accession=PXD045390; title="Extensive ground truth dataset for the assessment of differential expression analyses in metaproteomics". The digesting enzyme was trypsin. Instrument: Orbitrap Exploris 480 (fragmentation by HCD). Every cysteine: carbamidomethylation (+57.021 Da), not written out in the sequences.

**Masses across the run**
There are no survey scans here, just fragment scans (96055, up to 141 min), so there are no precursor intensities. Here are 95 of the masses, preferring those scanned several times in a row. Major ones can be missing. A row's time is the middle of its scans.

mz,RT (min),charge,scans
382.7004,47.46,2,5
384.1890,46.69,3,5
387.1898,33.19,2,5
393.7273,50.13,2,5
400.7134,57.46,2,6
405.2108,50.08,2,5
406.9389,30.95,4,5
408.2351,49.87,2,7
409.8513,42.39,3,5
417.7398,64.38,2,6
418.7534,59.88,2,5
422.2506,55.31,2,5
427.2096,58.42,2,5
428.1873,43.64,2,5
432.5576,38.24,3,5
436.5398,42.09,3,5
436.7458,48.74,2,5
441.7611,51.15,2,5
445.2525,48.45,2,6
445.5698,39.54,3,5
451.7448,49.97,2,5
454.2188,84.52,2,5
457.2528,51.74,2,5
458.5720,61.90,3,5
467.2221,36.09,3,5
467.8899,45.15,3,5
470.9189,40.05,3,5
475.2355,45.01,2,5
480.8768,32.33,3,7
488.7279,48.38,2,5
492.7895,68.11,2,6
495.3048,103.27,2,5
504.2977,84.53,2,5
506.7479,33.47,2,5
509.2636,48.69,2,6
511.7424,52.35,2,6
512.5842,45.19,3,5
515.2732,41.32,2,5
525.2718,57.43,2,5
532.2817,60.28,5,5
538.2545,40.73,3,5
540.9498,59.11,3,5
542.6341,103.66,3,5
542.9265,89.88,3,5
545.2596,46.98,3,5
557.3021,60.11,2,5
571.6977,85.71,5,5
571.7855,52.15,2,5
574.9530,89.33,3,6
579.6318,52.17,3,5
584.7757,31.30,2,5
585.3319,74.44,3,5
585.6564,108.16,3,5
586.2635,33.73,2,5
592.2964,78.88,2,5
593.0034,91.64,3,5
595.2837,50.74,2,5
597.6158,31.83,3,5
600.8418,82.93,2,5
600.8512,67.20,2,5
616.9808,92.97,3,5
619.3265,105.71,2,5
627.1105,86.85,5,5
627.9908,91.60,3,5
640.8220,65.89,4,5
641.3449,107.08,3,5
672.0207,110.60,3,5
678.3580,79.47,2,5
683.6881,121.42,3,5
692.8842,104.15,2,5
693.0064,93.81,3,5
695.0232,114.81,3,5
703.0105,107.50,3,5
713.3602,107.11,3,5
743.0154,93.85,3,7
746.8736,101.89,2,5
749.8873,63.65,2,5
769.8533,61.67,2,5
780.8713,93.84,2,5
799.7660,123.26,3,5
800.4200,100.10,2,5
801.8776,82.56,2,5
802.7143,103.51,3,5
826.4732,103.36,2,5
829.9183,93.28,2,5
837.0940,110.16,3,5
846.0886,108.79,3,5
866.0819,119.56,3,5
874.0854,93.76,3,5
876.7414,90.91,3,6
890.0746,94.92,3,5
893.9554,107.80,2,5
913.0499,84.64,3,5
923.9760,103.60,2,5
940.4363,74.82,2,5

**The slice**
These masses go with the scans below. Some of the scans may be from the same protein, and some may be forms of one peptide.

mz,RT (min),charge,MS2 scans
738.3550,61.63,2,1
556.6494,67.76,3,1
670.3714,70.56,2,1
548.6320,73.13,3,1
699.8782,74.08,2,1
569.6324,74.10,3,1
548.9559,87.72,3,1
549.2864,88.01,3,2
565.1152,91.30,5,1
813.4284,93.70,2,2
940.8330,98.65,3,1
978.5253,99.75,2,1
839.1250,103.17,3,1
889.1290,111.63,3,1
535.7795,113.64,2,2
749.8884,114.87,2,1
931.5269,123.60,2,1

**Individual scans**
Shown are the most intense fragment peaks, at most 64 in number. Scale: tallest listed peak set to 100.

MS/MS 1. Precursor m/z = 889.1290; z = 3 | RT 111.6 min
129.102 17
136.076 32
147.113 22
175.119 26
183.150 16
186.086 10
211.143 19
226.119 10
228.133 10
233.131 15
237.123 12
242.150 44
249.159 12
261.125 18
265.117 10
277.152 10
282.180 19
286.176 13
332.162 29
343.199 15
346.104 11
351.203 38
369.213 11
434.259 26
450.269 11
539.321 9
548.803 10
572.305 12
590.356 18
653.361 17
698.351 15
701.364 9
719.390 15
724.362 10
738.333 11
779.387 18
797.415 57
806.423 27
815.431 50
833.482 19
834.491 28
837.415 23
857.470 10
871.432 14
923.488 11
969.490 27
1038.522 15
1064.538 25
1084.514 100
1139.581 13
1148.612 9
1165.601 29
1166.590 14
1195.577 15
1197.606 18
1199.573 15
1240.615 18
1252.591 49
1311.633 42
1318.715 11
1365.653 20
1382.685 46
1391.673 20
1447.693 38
Marked peaks:
* 147.113 = y1 +K
* 434.259 = y4 +SSI
* 590.356 = y6 +GV
* 719.390 = y7 +E
* 806.423 = y8 +S
* 969.490 = y9 +Y
* 1084.514 = y10 +D
* 1197.606 = y11 +I
* 1311.633 = y12 +N
* 1382.685 = y13 +A
* 242.150 = b2 +IQ
* 343.199 = b3 +T
* 815.431 = b9
* 129.102 = y1-H2O
* 1365.653 = y13-NH3
* 698.351 = b8-H2O
* 797.415 = b9-H2O
* 1165.601 = b13-H2O
* 1166.590 = b13-NH3
* 183.150 = PL-CO internal
* 186.086 = AN internal
* 211.143 = PL internal
* 228.133 = NI internal
* 282.180 = PLA internal
* 369.213 = PLAS internal
* 539.321 = PLASVA internal
* 136.076 = imm Y
Putative peptide: IQTASGGTVPLASVANIDYSEGVSSIK as its M+1 isotope
Chance of being right: 0.99
Protein: RND family transmembrane transporter (RL3725, Q1MCW6, Rhizobium johnstonii)

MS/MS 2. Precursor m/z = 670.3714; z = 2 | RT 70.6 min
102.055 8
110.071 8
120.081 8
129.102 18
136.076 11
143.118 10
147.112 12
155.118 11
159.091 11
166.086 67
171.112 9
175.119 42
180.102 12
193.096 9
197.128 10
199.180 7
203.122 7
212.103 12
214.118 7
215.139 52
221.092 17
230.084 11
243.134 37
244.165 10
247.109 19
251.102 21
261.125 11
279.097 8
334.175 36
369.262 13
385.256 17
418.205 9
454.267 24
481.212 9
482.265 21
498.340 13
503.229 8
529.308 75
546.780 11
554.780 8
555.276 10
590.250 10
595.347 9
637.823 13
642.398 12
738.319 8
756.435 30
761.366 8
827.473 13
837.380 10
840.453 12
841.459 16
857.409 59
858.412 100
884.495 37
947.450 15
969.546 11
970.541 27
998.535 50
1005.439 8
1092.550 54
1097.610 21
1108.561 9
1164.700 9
Marked peaks:
* 175.119 = y1 +R
* 529.308 = y5
* 642.398 = y6 +I
* 756.435 = y7 +N
* 827.473 = y8 +A
* 884.495 = y9 +G
* 998.535 = y10 +N
* 1097.610 = y11 +V
* 243.134 = b2 +EI
* 102.055 = a1
* 215.139 = a2
Putative peptide: EIVNGANIPASVR
Chance of being right: 0.99
Protein: RND family transmembrane transporter (RL3725, Q1MCW6, Rhizobium johnstonii)
Probably mixed in: GYIM[+15.9949]PGLGDAGDR, 2+, precursor 669.31. Ions: b2 221.092, b3 334.175, y4 418.205, b4 481.212, y6 590.250, y9 857.409

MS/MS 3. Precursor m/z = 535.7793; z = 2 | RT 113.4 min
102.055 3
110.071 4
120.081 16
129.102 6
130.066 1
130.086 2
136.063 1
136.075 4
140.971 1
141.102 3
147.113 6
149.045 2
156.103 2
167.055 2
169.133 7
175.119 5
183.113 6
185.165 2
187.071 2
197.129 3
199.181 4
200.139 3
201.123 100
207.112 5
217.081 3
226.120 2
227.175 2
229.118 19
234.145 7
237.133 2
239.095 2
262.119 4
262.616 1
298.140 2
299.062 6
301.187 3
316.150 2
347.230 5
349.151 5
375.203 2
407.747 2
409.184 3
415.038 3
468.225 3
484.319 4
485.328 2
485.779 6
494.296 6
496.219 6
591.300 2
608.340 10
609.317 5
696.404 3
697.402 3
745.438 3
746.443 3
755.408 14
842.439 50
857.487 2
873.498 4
Marked peaks:
* 147.113 = y1 +K
* 234.145 = y2 +S
* 347.230 = y3 +L
* 494.296 = y4 +F
* 608.340 = y5 +N
* 755.408 = y6 +F
* 842.439 = y7 +S
* 229.118 = b2 +DL
* 316.150 = b3 +S
* 129.102 = y1-H2O
* 130.086 = y1-NH3
* 298.140 = b3-H2O
* 201.123 = a2
* 262.119 = FN internal
* 349.151 = SFN internal
* 375.203 = NFL internal
* 409.184 = FNF internal
* 496.219 = SFNF internal
* 120.081 = imm F
Putative peptide: DLSFNFLSK
Chance of being right: 0.99
Protein: RND family transmembrane transporter (RL3725, Q1MCW6, Rhizobium johnstonii)

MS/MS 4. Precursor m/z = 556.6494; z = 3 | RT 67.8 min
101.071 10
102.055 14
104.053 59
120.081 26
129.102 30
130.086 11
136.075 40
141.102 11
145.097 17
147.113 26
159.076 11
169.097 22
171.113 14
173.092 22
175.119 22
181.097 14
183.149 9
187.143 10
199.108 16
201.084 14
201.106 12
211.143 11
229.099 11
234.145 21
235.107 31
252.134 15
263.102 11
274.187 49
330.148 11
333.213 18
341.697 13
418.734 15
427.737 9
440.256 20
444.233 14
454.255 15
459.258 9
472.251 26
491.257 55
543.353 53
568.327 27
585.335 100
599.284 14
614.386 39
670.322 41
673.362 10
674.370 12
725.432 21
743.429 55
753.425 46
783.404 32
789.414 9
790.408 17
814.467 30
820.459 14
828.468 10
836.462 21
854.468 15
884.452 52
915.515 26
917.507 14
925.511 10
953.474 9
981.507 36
Marked peaks:
* 147.113 = y1 +K
* 234.145 = y2 +S
* 333.213 = y3 +V
* 543.353 = y5 +PI
* 614.386 = y6 +A
* 743.429 = y7 +E
* 814.467 = y8 +A
* 915.515 = y9 +T
* 472.251 = b4
* 585.335 = b5 +L
* 341.697 = b6++ +P
* 753.425 = b7 +A
* 854.468 = b8 +T
* 427.737 = b8++
* 925.511 = b9 +A
* 129.102 = y1-H2O
* 130.086 = y1-NH3
* 836.462 = b8-H2O
* 418.734 = b8-H2O++
* 454.255 = b9-H2O++
* 725.432 = a7
* 102.055 = imm E
Putative peptide: IRSDLPATAEAPIVSK
Chance of being right: 0.99
Protein: RND family transmembrane transporter (RL3725, Q1MCW6, Rhizobium johnstonii)
Probably mixed in: MPTLAAM[+15.9949]AYK, 2+, precursor 556.78. Ions: b2 229.099, b3 330.148, y5 599.284, y6 670.322, y7 783.404, y8 884.452, y9 981.507

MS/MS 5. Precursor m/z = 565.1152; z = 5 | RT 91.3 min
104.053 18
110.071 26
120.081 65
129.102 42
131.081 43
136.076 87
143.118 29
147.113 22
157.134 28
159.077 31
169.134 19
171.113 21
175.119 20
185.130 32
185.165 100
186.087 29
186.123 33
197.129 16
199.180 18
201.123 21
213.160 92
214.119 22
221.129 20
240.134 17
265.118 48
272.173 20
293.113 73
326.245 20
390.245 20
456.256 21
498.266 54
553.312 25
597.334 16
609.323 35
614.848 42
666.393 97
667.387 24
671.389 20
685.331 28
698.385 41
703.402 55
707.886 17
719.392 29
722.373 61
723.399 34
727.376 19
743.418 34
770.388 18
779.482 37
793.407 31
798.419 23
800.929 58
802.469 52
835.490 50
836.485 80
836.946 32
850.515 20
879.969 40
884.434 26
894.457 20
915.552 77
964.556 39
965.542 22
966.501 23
Marked peaks:
* 175.119 = y1 +R
* 272.173 = y2 +P
* 614.848 = y10++
* 671.389 = y11++ +L
* 743.418 = y13++ +GS
* 800.929 = y14++ +D
* 879.969 = y16++ +SA
* 719.392 = y20+++
* 456.256 = b4
* 553.312 = b5 +P
* 666.393 = b6 +L
* 779.482 = b7 +L
* 390.245 = b7++
* 850.515 = b8 +A
* 964.556 = b9 +N
* 836.946 = b17-H2O++
* 110.071 = imm H
Putative peptide: LRADPLLANVSADGSLPRPELQVHPR
Chance of being right: 0.99
Protein: RND family transmembrane transporter (RL3725, Q1MCW6, Rhizobium johnstonii)
Probably mixed in: M[+15.9949]PLNQVANITVPEPR, 3+, precursor 565.63. Ions: y4 498.266, y5 597.334, y6 698.385, b7 770.388, b8 884.434

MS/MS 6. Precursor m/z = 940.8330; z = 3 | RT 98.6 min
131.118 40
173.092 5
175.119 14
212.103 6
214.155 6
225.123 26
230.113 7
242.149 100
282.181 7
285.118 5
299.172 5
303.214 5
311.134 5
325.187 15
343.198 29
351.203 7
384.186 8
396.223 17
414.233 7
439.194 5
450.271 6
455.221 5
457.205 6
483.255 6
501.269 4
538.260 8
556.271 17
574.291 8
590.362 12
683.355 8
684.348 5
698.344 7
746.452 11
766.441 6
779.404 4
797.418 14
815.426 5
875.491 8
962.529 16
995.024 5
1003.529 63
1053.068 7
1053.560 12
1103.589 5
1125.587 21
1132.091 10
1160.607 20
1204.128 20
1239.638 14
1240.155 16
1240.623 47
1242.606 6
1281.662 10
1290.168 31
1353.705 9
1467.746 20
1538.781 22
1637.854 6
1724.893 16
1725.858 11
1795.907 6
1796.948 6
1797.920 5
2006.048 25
Marked peaks:
* 175.119 = y1 +R
* 303.214 = y2 +K
* 590.362 = y5 +SSI
* 746.452 = y7 +GV
* 875.491 = y8 +E
* 962.529 = y9 +S
* 1125.587 = y10 +Y
* 1240.623 = y11 +D
* 1353.705 = y12 +I
* 1467.746 = y13 +N
* 1538.781 = y14 +A
* 1637.854 = y15 +V
* 1724.893 = y16 +S
* 1795.907 = y17 +A
* 2006.048 = y19 +PL
* 1003.529 = y19++
* 1053.068 = y20++ +V
* 1103.589 = y21++ +T
* 1132.091 = y22++ +G
* 1160.607 = y23++ +G
* 1204.128 = y24++ +S
* 1239.638 = y25++ +A
* 1290.168 = y26++ +T
* 242.149 = b2 +IQ
* 343.198 = b3 +T
* 414.233 = b4 +A
* 501.269 = b5 +S
* 815.426 = b9
* 995.024 = y19-NH3++
* 1281.662 = y26-NH3++
* 225.123 = b2-NH3
* 325.187 = b3-H2O
* 396.223 = b4-H2O
* 483.255 = b5-H2O
* 698.344 = b8-H2O
* 797.418 = b9-H2O
* 214.155 = a2
* 173.092 = TA internal
* 212.103 = QT-H2O internal
* 230.113 = QT internal
* 282.181 = PLA internal
* 299.172 = ANI internal
Putative peptide: IQTASGGTVPLASVANIDYSEGVSSIKR
Chance of being right: 0.99
Protein: RND family transmembrane transporter (RL3725, Q1MCW6, Rhizobium johnstonii)

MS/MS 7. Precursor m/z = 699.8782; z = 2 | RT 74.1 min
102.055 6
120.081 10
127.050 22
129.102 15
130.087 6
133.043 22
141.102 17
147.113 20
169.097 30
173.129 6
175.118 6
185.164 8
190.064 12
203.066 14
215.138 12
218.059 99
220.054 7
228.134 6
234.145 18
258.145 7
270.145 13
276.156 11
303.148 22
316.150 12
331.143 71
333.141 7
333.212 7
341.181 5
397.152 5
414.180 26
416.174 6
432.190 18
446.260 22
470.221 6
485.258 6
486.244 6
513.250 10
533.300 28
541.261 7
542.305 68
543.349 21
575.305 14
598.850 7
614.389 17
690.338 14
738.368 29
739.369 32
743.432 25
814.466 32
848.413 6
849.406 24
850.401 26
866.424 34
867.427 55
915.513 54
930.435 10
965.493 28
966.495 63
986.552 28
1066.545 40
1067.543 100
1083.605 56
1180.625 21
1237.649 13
Against scan 4, this peptide measures about 269.18 Da lighter. Recurring here: that scan's y1, y2, y3, y5, y6, y7, y8 and y9. Moved by the same mass: scan 4's b4 to 203.066 (b2 here), b5 to 316.150 (b3 here).
Marked peaks:
* 147.113 = y1 +K
* 234.145 = y2 +S
* 333.212 = y3 +V
* 543.349 = y5 +PI
* 614.389 = y6 +A
* 743.432 = y7 +E
* 814.466 = y8 +A
* 915.513 = y9 +T
* 986.552 = y10 +A
* 1083.605 = y11 +P
* 542.305 = y11++
* 598.850 = y12++ +L
* 203.066 = b2 +SD
* 316.150 = b3 +L
* 1066.545 = b11
* 129.102 = y1-H2O
* 130.087 = y1-NH3
* 533.300 = y11-H2O++
* 270.145 = PAT internal
* 341.181 = PATA internal
* 470.221 = PATAE internal
* 541.261 = PATAEA internal
* 102.055 = imm E
Putative peptide: SDLPATAEAPIVSK
Chance of being right: 0.99
Protein: RND family transmembrane transporter (RL3725, Q1MCW6, Rhizobium johnstonii)
Probably mixed in: CGLTVQYEGLEK, 2+, precursor 698.84. Ions: b2 218.059, y2 276.156, b3 331.143, b4 432.190, y4 446.260, y5 575.305, y6 738.368, y7 866.424, y8 965.493

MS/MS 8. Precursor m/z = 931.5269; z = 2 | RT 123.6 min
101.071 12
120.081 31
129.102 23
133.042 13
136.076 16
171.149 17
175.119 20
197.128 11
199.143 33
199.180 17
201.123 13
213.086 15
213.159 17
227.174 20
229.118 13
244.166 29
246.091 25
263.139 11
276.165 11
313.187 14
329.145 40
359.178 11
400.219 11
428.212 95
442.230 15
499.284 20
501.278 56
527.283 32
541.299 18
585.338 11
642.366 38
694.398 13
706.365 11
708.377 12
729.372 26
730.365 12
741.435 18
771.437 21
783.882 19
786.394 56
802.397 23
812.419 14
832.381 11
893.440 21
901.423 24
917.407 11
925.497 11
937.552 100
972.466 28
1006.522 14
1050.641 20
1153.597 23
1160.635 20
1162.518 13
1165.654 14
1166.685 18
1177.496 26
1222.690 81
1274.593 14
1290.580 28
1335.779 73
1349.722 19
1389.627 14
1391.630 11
Marked peaks:
* 244.166 = y2 +PK
* 585.338 = y5 +PML
* 642.366 = y6 +G
* 741.435 = y7 +V
* 937.552 = y9 +PV
* 1050.641 = y10 +I
* 1165.654 = y11 +D
* 1222.690 = y12 +G
* 1335.779 = y13 +L
* 199.143 = b2 +VV
* 313.187 = b3 +N
* 428.212 = b4 +D
* 527.283 = b5 +V
* 812.419 = b8 +LGD
* 925.497 = b9 +I
* 129.102 = y1-H2O
* 171.149 = a2
* 400.219 = a4
* 499.284 = a5
* 329.145 = VND internal
* 442.230 = NDVL internal
Putative peptide: VVNDVLGDIPVVGPMLPK
Chance of being right: 0.99
Protein: RND family transmembrane transporter (RL3725, Q1MCW6, Rhizobium johnstonii)

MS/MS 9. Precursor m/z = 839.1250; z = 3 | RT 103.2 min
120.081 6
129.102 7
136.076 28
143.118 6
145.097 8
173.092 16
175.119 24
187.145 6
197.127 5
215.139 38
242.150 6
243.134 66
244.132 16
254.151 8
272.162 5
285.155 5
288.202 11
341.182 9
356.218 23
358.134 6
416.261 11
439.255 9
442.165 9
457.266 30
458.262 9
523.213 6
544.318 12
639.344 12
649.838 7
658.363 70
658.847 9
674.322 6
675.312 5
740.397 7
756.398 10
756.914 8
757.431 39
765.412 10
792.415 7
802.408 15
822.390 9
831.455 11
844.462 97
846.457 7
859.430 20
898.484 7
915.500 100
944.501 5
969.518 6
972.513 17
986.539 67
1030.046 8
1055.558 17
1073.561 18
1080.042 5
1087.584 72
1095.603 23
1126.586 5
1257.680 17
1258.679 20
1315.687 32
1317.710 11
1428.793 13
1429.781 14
Marked peaks:
* 175.119 = y1 +R
* 288.202 = y2 +L
* 416.261 = y3 +Q
* 544.318 = y4 +Q
* 658.363 = y5 +N
* 757.431 = y6 +V
* 844.462 = y7 +S
* 915.500 = y8 +A
* 986.539 = y9 +A
* 1087.584 = y10 +T
* 1257.680 = y12 +GI
* 1030.046 = y19++
* 243.134 = b2 +IE
* 356.218 = b3 +L
* 457.266 = b4 +T
* 1095.603 = b10
* 1315.687 = b12 +YG
* 765.412 = b14++ +IT
* 740.397 = y6-NH3
* 969.518 = y9-NH3
* 972.513 = y18-H2O++
* 439.255 = b4-H2O
* 649.838 = b12-NH3++
* 792.415 = b15-NH3++
* 215.139 = a2
* 145.097 = TA-CO internal
* 173.092 = TA internal
* 242.150 = QL internal
* 254.151 = GIT-H2O internal
* 272.162 = GIT internal
* 341.182 = PDK internal
* 639.344 = PDKLNA internal
* 136.076 = imm Y
* 1258.679 = y12 M+1
Putative peptide: IELTPDKLNAYGITAASVNQQLR
Chance of being right: 0.99
Protein: RND family transmembrane transporter (RL3725, Q1MCW6, Rhizobium johnstonii)

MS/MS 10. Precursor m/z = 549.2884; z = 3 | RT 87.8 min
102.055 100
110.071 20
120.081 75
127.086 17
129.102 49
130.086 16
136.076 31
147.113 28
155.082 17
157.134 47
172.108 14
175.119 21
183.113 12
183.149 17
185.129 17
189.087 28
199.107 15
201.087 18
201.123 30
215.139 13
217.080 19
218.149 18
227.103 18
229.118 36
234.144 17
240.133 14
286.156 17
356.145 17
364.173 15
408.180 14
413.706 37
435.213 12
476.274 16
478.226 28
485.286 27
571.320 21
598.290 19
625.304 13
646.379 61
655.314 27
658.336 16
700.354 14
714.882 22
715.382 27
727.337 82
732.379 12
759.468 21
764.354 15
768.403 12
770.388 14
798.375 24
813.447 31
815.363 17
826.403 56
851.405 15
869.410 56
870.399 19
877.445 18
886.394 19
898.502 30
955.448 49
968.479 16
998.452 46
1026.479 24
Marked peaks:
* 147.113 = y1 +K
* 234.144 = y2 +S
* 476.274 = y4 +LE
* 646.379 = y6 +GI
* 759.468 = y7 +I
* 815.363 = b7
* 408.180 = b7++
* 886.394 = b8 +A
* 129.102 = y1-H2O
* 130.086 = y1-NH3
* 102.055 = imm E
Putative peptide: NDKDLNDAIGILESK as its M+1 isotope
Chance of being right: 0.90
Protein: RND family transmembrane transporter (RL3725, Q1MCW6, Rhizobium johnstonii)

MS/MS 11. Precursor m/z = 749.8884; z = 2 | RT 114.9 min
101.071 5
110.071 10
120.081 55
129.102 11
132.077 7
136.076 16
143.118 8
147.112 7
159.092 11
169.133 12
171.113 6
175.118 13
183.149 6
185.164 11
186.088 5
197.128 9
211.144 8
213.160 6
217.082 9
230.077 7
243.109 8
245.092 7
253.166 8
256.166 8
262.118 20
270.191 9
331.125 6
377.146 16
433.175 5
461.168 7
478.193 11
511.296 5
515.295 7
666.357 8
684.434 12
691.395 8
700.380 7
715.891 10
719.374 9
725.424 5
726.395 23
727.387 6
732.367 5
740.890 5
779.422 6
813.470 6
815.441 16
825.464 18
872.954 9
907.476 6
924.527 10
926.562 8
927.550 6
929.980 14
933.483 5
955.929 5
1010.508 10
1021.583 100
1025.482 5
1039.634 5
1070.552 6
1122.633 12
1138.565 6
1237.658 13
Marked peaks:
* 175.118 = y1 +R
* 726.395 = y6
* 825.464 = y7 +V
* 924.527 = y8 +V
* 1021.583 = y9 +P
* 511.296 = y9++
* 1122.633 = y10 +T
* 1237.658 = y11 +D
* 262.118 = b2 +FN
* 377.146 = b3 +D
* 478.193 = b4 +T
* 245.092 = b2-NH3
* 461.168 = b4-NH3
* 740.890 = prec-H2O++
* 169.133 = PV-CO internal
* 197.128 = PV internal
* 217.082 = DT internal
* 230.077 = ND internal
* 331.125 = NDT internal
* 120.081 = imm F
Putative peptide: FNDTPVVTFGVFR
Chance of being right: 0.99
Protein: RND family transmembrane transporter (RL3725, Q1MCW6, Rhizobium johnstonii)
Probably mixed in: IVHGGQVFDGPVLLEPEVVLK, 3+, precursor 749.09. Ions: y1 147.112, b2 213.160, y6 684.434, y7 813.470, y8 926.562, b10 1010.508, y9 1039.634

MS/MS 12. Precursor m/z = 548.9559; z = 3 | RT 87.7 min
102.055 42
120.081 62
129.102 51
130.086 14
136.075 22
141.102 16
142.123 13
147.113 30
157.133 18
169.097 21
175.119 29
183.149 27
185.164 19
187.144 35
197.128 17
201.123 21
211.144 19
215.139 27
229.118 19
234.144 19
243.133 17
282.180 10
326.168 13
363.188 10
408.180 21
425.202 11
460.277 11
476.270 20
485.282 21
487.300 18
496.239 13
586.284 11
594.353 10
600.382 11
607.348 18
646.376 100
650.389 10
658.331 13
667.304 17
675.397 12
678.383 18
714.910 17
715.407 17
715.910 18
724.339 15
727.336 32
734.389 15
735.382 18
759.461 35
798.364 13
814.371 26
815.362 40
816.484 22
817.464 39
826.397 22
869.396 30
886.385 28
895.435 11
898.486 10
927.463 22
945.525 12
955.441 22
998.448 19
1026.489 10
Marked peaks:
* 147.113 = y1 +K
* 234.144 = y2 +S
* 363.188 = y3 +E
* 476.270 = y4 +L
* 646.376 = y6 +GI
* 759.461 = y7 +I
* 945.525 = y9 +DA
* 586.284 = b5
* 408.180 = b7++ +ND
* 886.385 = b8 +A
* 129.102 = y1-H2O
* 130.086 = y1-NH3
* 102.055 = imm E
Putative peptide: NDKDLNDAIGILESK
Chance of being right: 0.99
Protein: RND family transmembrane transporter (RL3725, Q1MCW6, Rhizobium johnstonii)

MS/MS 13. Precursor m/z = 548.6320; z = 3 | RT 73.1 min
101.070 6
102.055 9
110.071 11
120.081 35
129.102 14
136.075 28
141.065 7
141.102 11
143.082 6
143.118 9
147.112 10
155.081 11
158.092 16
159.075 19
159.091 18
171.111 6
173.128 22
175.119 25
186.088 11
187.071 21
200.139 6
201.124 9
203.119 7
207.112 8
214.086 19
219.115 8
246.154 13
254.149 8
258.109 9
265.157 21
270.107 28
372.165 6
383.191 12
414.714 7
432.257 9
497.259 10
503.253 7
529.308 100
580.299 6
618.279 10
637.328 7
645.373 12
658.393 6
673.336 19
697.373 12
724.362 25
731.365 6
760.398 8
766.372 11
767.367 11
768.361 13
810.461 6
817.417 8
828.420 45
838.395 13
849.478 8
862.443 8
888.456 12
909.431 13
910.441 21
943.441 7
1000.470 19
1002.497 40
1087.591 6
Marked peaks:
* 175.119 = y1 +R
* 432.257 = y4 +ASV
* 529.308 = y5 +P
* 265.157 = y5++
* 645.373 = b5
* 760.398 = b6 +N[+0.9840]
* 817.417 = b7 +G
* 888.456 = b8 +A
* 1002.497 = b9 +N
* 158.092 = y1-NH3
* 102.055 = imm E
* 120.081 = imm F
Putative peptide: FREIVN[+0.9840]GANIPASVR
Chance of being right: 0.98
Protein: RND family transmembrane transporter (RL3725, Q1MCW6, Rhizobium johnstonii)

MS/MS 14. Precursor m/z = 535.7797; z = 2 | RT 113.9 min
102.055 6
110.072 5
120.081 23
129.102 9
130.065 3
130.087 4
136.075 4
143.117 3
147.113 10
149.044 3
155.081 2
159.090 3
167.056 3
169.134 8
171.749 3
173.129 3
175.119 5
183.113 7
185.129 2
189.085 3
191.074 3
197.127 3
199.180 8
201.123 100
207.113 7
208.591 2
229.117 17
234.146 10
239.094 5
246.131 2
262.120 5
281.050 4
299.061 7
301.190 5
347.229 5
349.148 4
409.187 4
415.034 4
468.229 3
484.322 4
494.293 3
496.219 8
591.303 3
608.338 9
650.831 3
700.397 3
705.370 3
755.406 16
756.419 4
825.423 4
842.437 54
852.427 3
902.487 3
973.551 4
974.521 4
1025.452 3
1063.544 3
The same precursor as scan 3 and at about the same time. The peaks in common include that scan's b2, y1, y2, y3, y4, y5, y6 and y7.
Marked peaks:
* 147.113 = y1 +K
* 234.146 = y2 +S
* 347.229 = y3 +L
* 494.293 = y4 +F
* 608.338 = y5 +N
* 755.406 = y6 +F
* 842.437 = y7 +S
* 229.117 = b2 +DL
* 129.102 = y1-H2O
* 130.087 = y1-NH3
* 591.303 = y5-NH3
* 825.423 = y7-NH3
* 201.123 = a2
* 262.120 = FN internal
* 349.148 = SFN internal
* 409.187 = FNF internal
* 496.219 = SFNF internal
* 120.081 = imm F
Putative peptide: DLSFNFLSK
Chance of being right: 0.99
Protein: RND family transmembrane transporter (RL3725, Q1MCW6, Rhizobium johnstonii)

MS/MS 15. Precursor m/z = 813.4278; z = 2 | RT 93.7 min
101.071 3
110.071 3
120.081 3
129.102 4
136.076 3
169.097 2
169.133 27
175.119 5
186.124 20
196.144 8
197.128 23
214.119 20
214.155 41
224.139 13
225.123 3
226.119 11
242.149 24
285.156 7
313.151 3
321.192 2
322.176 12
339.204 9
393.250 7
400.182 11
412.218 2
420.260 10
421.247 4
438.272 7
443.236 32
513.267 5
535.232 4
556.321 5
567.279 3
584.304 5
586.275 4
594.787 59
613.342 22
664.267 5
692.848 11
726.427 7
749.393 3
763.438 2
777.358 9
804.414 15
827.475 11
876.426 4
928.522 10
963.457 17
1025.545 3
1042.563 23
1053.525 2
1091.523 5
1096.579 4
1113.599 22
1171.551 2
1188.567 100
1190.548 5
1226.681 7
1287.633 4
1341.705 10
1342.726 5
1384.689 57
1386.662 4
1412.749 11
Marked peaks:
* 175.119 = y1 +R
* 443.236 = y4 +PNG
* 556.321 = y5 +L
* 613.342 = y6 +G
* 726.427 = y7 +I
* 827.475 = y8 +T
* 928.522 = y9 +T
* 1042.563 = y10 +N
* 1113.599 = y11 +A
* 1226.681 = y12 +L
* 1341.705 = y13 +D
* 1412.749 = y14 +A
* 214.119 = b2 +NV
* 285.156 = b3 +A
* 400.182 = b4 +D
* 513.267 = b5 +L
* 584.304 = b6 +A
* 1025.545 = y10-NH3
* 1096.579 = y11-NH3
* 567.279 = b6-NH3
* 1053.525 = b11-NH3
* 186.124 = a2
Putative peptide: NVADLANTTIGLPNGR
Chance of being right: 0.90
Protein: RND family transmembrane transporter (RL3725, Q1MCW6, Rhizobium johnstonii)
Probably mixed in: QLPVPQSVLECAER, 2+, precursor 813.42. Ions: b2 242.149, b3 339.204, b4 438.272, y4 535.232, y6 777.358, y7 876.426, y8 963.457, y10 1188.567, y11 1287.633, y12 1384.689

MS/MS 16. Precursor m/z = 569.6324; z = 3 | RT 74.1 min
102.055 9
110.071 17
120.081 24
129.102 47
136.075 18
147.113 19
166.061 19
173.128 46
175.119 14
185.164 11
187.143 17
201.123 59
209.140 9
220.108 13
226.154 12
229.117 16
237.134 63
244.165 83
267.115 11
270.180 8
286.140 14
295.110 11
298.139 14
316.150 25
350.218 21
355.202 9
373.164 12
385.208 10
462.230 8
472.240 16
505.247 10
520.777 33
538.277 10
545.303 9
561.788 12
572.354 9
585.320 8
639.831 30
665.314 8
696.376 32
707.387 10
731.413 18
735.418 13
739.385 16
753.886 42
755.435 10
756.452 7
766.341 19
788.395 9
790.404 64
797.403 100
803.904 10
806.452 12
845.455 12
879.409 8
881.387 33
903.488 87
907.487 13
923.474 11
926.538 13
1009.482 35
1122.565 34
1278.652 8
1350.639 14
Marked peaks:
* 147.113 = y1 +K
* 244.165 = y2 +P
* 665.314 = y5 +YEE
* 881.387 = y7 +DT
* 1009.482 = y8 +K
* 505.247 = y8++
* 1122.565 = y9 +I
* 561.788 = y9++
* 1278.652 = y11 +GV
* 639.831 = y11++
* 696.376 = y12++ +L
* 753.886 = y13++ +D
* 797.403 = y14++ +S
* 201.123 = b2 +LS
* 316.150 = b3 +D
* 585.320 = b6 +LGV
* 129.102 = y1-H2O
* 226.154 = y2-H2O
* 788.395 = y14-H2O++
* 298.139 = b3-H2O
* 173.128 = a2
* 229.117 = DL internal
* 270.180 = LGV internal
* 286.140 = DLG internal
* 385.208 = DLGV internal
* 102.055 = imm E
* 136.075 = imm Y
Putative peptide: LSDLGVIKDTYEEPK
Chance of being right: 0.99
Protein: RND family transmembrane transporter (RL3725, Q1MCW6, Rhizobium johnstonii)

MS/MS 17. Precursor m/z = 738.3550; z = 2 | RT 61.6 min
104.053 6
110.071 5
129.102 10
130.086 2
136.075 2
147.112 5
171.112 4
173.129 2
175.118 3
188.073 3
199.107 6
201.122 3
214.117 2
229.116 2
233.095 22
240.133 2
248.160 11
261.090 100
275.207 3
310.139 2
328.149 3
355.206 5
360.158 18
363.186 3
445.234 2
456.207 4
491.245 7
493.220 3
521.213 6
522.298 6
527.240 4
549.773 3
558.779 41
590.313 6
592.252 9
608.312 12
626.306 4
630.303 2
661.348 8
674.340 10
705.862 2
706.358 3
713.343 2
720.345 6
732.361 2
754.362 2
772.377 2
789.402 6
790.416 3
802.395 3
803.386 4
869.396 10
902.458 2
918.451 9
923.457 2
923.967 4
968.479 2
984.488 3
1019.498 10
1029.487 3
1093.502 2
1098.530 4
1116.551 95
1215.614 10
Marked peaks:
* 147.112 = y1 +K
* 248.160 = y2 +T
* 363.186 = y3 +D
* 491.245 = y4 +Q
* 590.313 = y5 +V
* 661.348 = y6 +A
* 789.402 = y7 +Q
* 918.451 = y8 +E
* 1019.498 = y9 +T
* 1116.551 = y10 +P
* 558.779 = y10++
* 1215.614 = y11 +V
* 608.312 = y11++
* 261.090 = b2 +ME
* 360.158 = b3 +V
* 129.102 = y1-H2O
* 130.086 = y1-NH3
* 772.377 = y7-NH3
* 1098.530 = y10-H2O
* 549.773 = y10-H2O++
* 233.095 = a2
* 171.112 = AV internal
* 199.107 = PT internal
* 201.122 = EV-CO internal
* 229.116 = EV internal
* 310.139 = PTE-H2O internal
* 328.149 = PTE internal
* 456.207 = PTEQ internal
* 527.240 = PTEQA internal
* 104.053 = imm M
Putative peptide: MEVPTEQAVQDTK
Chance of being right: 0.99
Protein: RND family transmembrane transporter (RL3725, Q1MCW6, Rhizobium johnstonii)

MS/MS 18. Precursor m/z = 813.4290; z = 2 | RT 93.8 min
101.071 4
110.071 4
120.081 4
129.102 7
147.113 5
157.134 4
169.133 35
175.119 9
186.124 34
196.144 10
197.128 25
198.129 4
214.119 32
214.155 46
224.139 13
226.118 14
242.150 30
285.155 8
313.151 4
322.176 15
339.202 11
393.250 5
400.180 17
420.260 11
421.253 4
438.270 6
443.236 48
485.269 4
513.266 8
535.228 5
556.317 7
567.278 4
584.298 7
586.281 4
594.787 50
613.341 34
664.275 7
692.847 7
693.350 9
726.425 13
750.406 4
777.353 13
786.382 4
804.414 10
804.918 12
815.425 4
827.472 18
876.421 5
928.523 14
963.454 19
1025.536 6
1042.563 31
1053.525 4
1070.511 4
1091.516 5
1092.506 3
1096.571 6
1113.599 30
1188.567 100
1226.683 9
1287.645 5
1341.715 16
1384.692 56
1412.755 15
The same precursor as scan 15 and at about the same time. Recurring here: that scan's y7, y8, y9, y10, y11, y12, y13 and y14.
Marked peaks:
* 175.119 = y1 +R
* 443.236 = y4 +PNG
* 556.317 = y5 +L
* 613.341 = y6 +G
* 726.425 = y7 +I
* 827.472 = y8 +T
* 928.523 = y9 +T
* 1042.563 = y10 +N
* 1113.599 = y11 +A
* 1226.683 = y12 +L
* 1341.715 = y13 +D
* 1412.755 = y14 +A
* 214.119 = b2 +NV
* 285.155 = b3 +A
* 400.180 = b4 +D
* 513.266 = b5 +L
* 584.298 = b6 +A
* 1025.536 = y10-NH3
* 1096.571 = y11-NH3
* 567.278 = b6-NH3
* 1053.525 = b11-NH3
* 186.124 = a2
* 485.269 = a5
* 804.918 = prec-NH3++
Putative peptide: NVADLANTTIGLPNGR
Chance of being right: 0.90
Protein: RND family transmembrane transporter (RL3725, Q1MCW6, Rhizobium johnstonii)
Probably mixed in: QLPVPQSVLECAER, 2+, precursor 813.42. Ions: b2 242.150, b3 339.202, b4 438.270, y4 535.228, y5 664.275, y6 777.353, y7 876.421, y8 963.454, y9 1091.516, y10 1188.567, y12 1384.692

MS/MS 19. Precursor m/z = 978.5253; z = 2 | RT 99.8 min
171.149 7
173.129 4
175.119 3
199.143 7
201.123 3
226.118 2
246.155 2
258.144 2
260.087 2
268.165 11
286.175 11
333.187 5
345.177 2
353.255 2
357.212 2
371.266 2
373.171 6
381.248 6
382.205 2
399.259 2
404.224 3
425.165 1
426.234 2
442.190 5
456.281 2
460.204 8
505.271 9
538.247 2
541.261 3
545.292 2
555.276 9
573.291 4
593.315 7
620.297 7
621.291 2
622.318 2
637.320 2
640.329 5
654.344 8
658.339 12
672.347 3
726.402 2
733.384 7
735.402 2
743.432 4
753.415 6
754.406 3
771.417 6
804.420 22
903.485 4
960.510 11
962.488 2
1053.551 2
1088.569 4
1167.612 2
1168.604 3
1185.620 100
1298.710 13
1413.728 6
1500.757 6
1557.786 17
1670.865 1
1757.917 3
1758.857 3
Marked peaks:
* 175.119 = y1 +R
* 246.155 = y2 +A
* 333.187 = y3 +S
* 404.224 = y4 +A
* 505.271 = y5 +T
* 620.297 = y6 +D
* 733.384 = y7 +L
* 804.420 = y8 +A
* 903.485 = y9 +V
* 960.510 = y10 +G
* 1088.569 = y11 +Q
* 1185.620 = y12 +P
* 593.315 = y12++
* 1298.710 = y13 +L
* 1413.728 = y14 +D
* 1500.757 = y15 +S
* 1557.786 = y16 +G
* 1670.865 = y17 +I
* 199.143 = b2 +VV
* 286.175 = b3 +S
* 399.259 = b4 +I
* 456.281 = b5 +G
* 658.339 = b7 +SD
* 771.417 = b8 +L
* 1053.551 = b11 +PQG
* 1167.612 = y12-H2O
* 268.165 = b3-H2O
* 381.248 = b4-H2O
* 640.329 = b7-H2O
* 753.415 = b8-H2O
* 171.149 = a2
* 371.266 = a4
* 743.432 = a8
* 173.129 = SI-CO internal
* 201.123 = SI internal
* 226.118 = PQ internal
* 258.144 = SIG internal
* 260.087 = GSD internal
* 345.177 = SIGS internal
* 357.212 = VSIG internal
* 373.171 = IGSD internal
* 382.205 = PQGV internal
Putative peptide: VVSIGSDLPQGVALDTASAR
Chance of being right: 0.99
Protein: RND family transmembrane transporter (RL3725, Q1MCW6, Rhizobium johnstonii)

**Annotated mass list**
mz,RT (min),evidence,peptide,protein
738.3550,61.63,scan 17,MEVPTEQAVQDTK,RND family transmembrane transporter (Q1MCW6)
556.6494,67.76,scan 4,IRSDLPATAEAPIVSK,RND family transmembrane transporter (Q1MCW6)
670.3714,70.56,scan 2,EIVNGANIPASVR,RND family transmembrane transporter (Q1MCW6)
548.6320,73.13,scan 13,FREIVN[+0.9840]GANIPASVR,RND family transmembrane transporter (Q1MCW6)
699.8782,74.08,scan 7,SDLPATAEAPIVSK,RND family transmembrane transporter (Q1MCW6)
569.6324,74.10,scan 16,LSDLGVIKDTYEEPK,RND family transmembrane transporter (Q1MCW6)
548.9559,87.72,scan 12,NDKDLNDAIGILESK,RND family transmembrane transporter (Q1MCW6)
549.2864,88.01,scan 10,NDKDLNDAIGILESK as its M+1 isotope,RND family transmembrane transporter (Q1MCW6)
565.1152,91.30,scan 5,LRADPLLANVSADGSLPRPELQVHPR,RND family transmembrane transporter (Q1MCW6)
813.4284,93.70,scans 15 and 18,NVADLANTTIGLPNGR,RND family transmembrane transporter (Q1MCW6)
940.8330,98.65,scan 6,IQTASGGTVPLASVANIDYSEGVSSIKR,RND family transmembrane transporter (Q1MCW6)
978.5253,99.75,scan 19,VVSIGSDLPQGVALDTASAR,RND family transmembrane transporter (Q1MCW6)
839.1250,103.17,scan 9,IELTPDKLNAYGITAASVNQQLR,RND family transmembrane transporter (Q1MCW6)
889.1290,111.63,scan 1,IQTASGGTVPLASVANIDYSEGVSSIK as its M+1 isotope,RND family transmembrane transporter (Q1MCW6)
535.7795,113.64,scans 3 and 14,DLSFNFLSK,RND family transmembrane transporter (Q1MCW6)
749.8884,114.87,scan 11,FNDTPVVTFGVFR,RND family transmembrane transporter (Q1MCW6)
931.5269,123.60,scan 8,VVNDVLGDIPVVGPMLPK,RND family transmembrane transporter (Q1MCW6)

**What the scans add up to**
- Scans 1, 2, 3, 4, 5, 6, 7, 8, 9, 10, 11, 12, 13, 14, 15, 16, 17, 18 and 19: 16 peptides of RND family transmembrane transporter (RL3725, Q1MCW6, Rhizobium johnstonii). These scans cover residues 97-109, 115-130, 186-208, 236-251, 255-269, 274-286, 625-642, 681-730, 792-819 and 825-859 of its 1108 residues.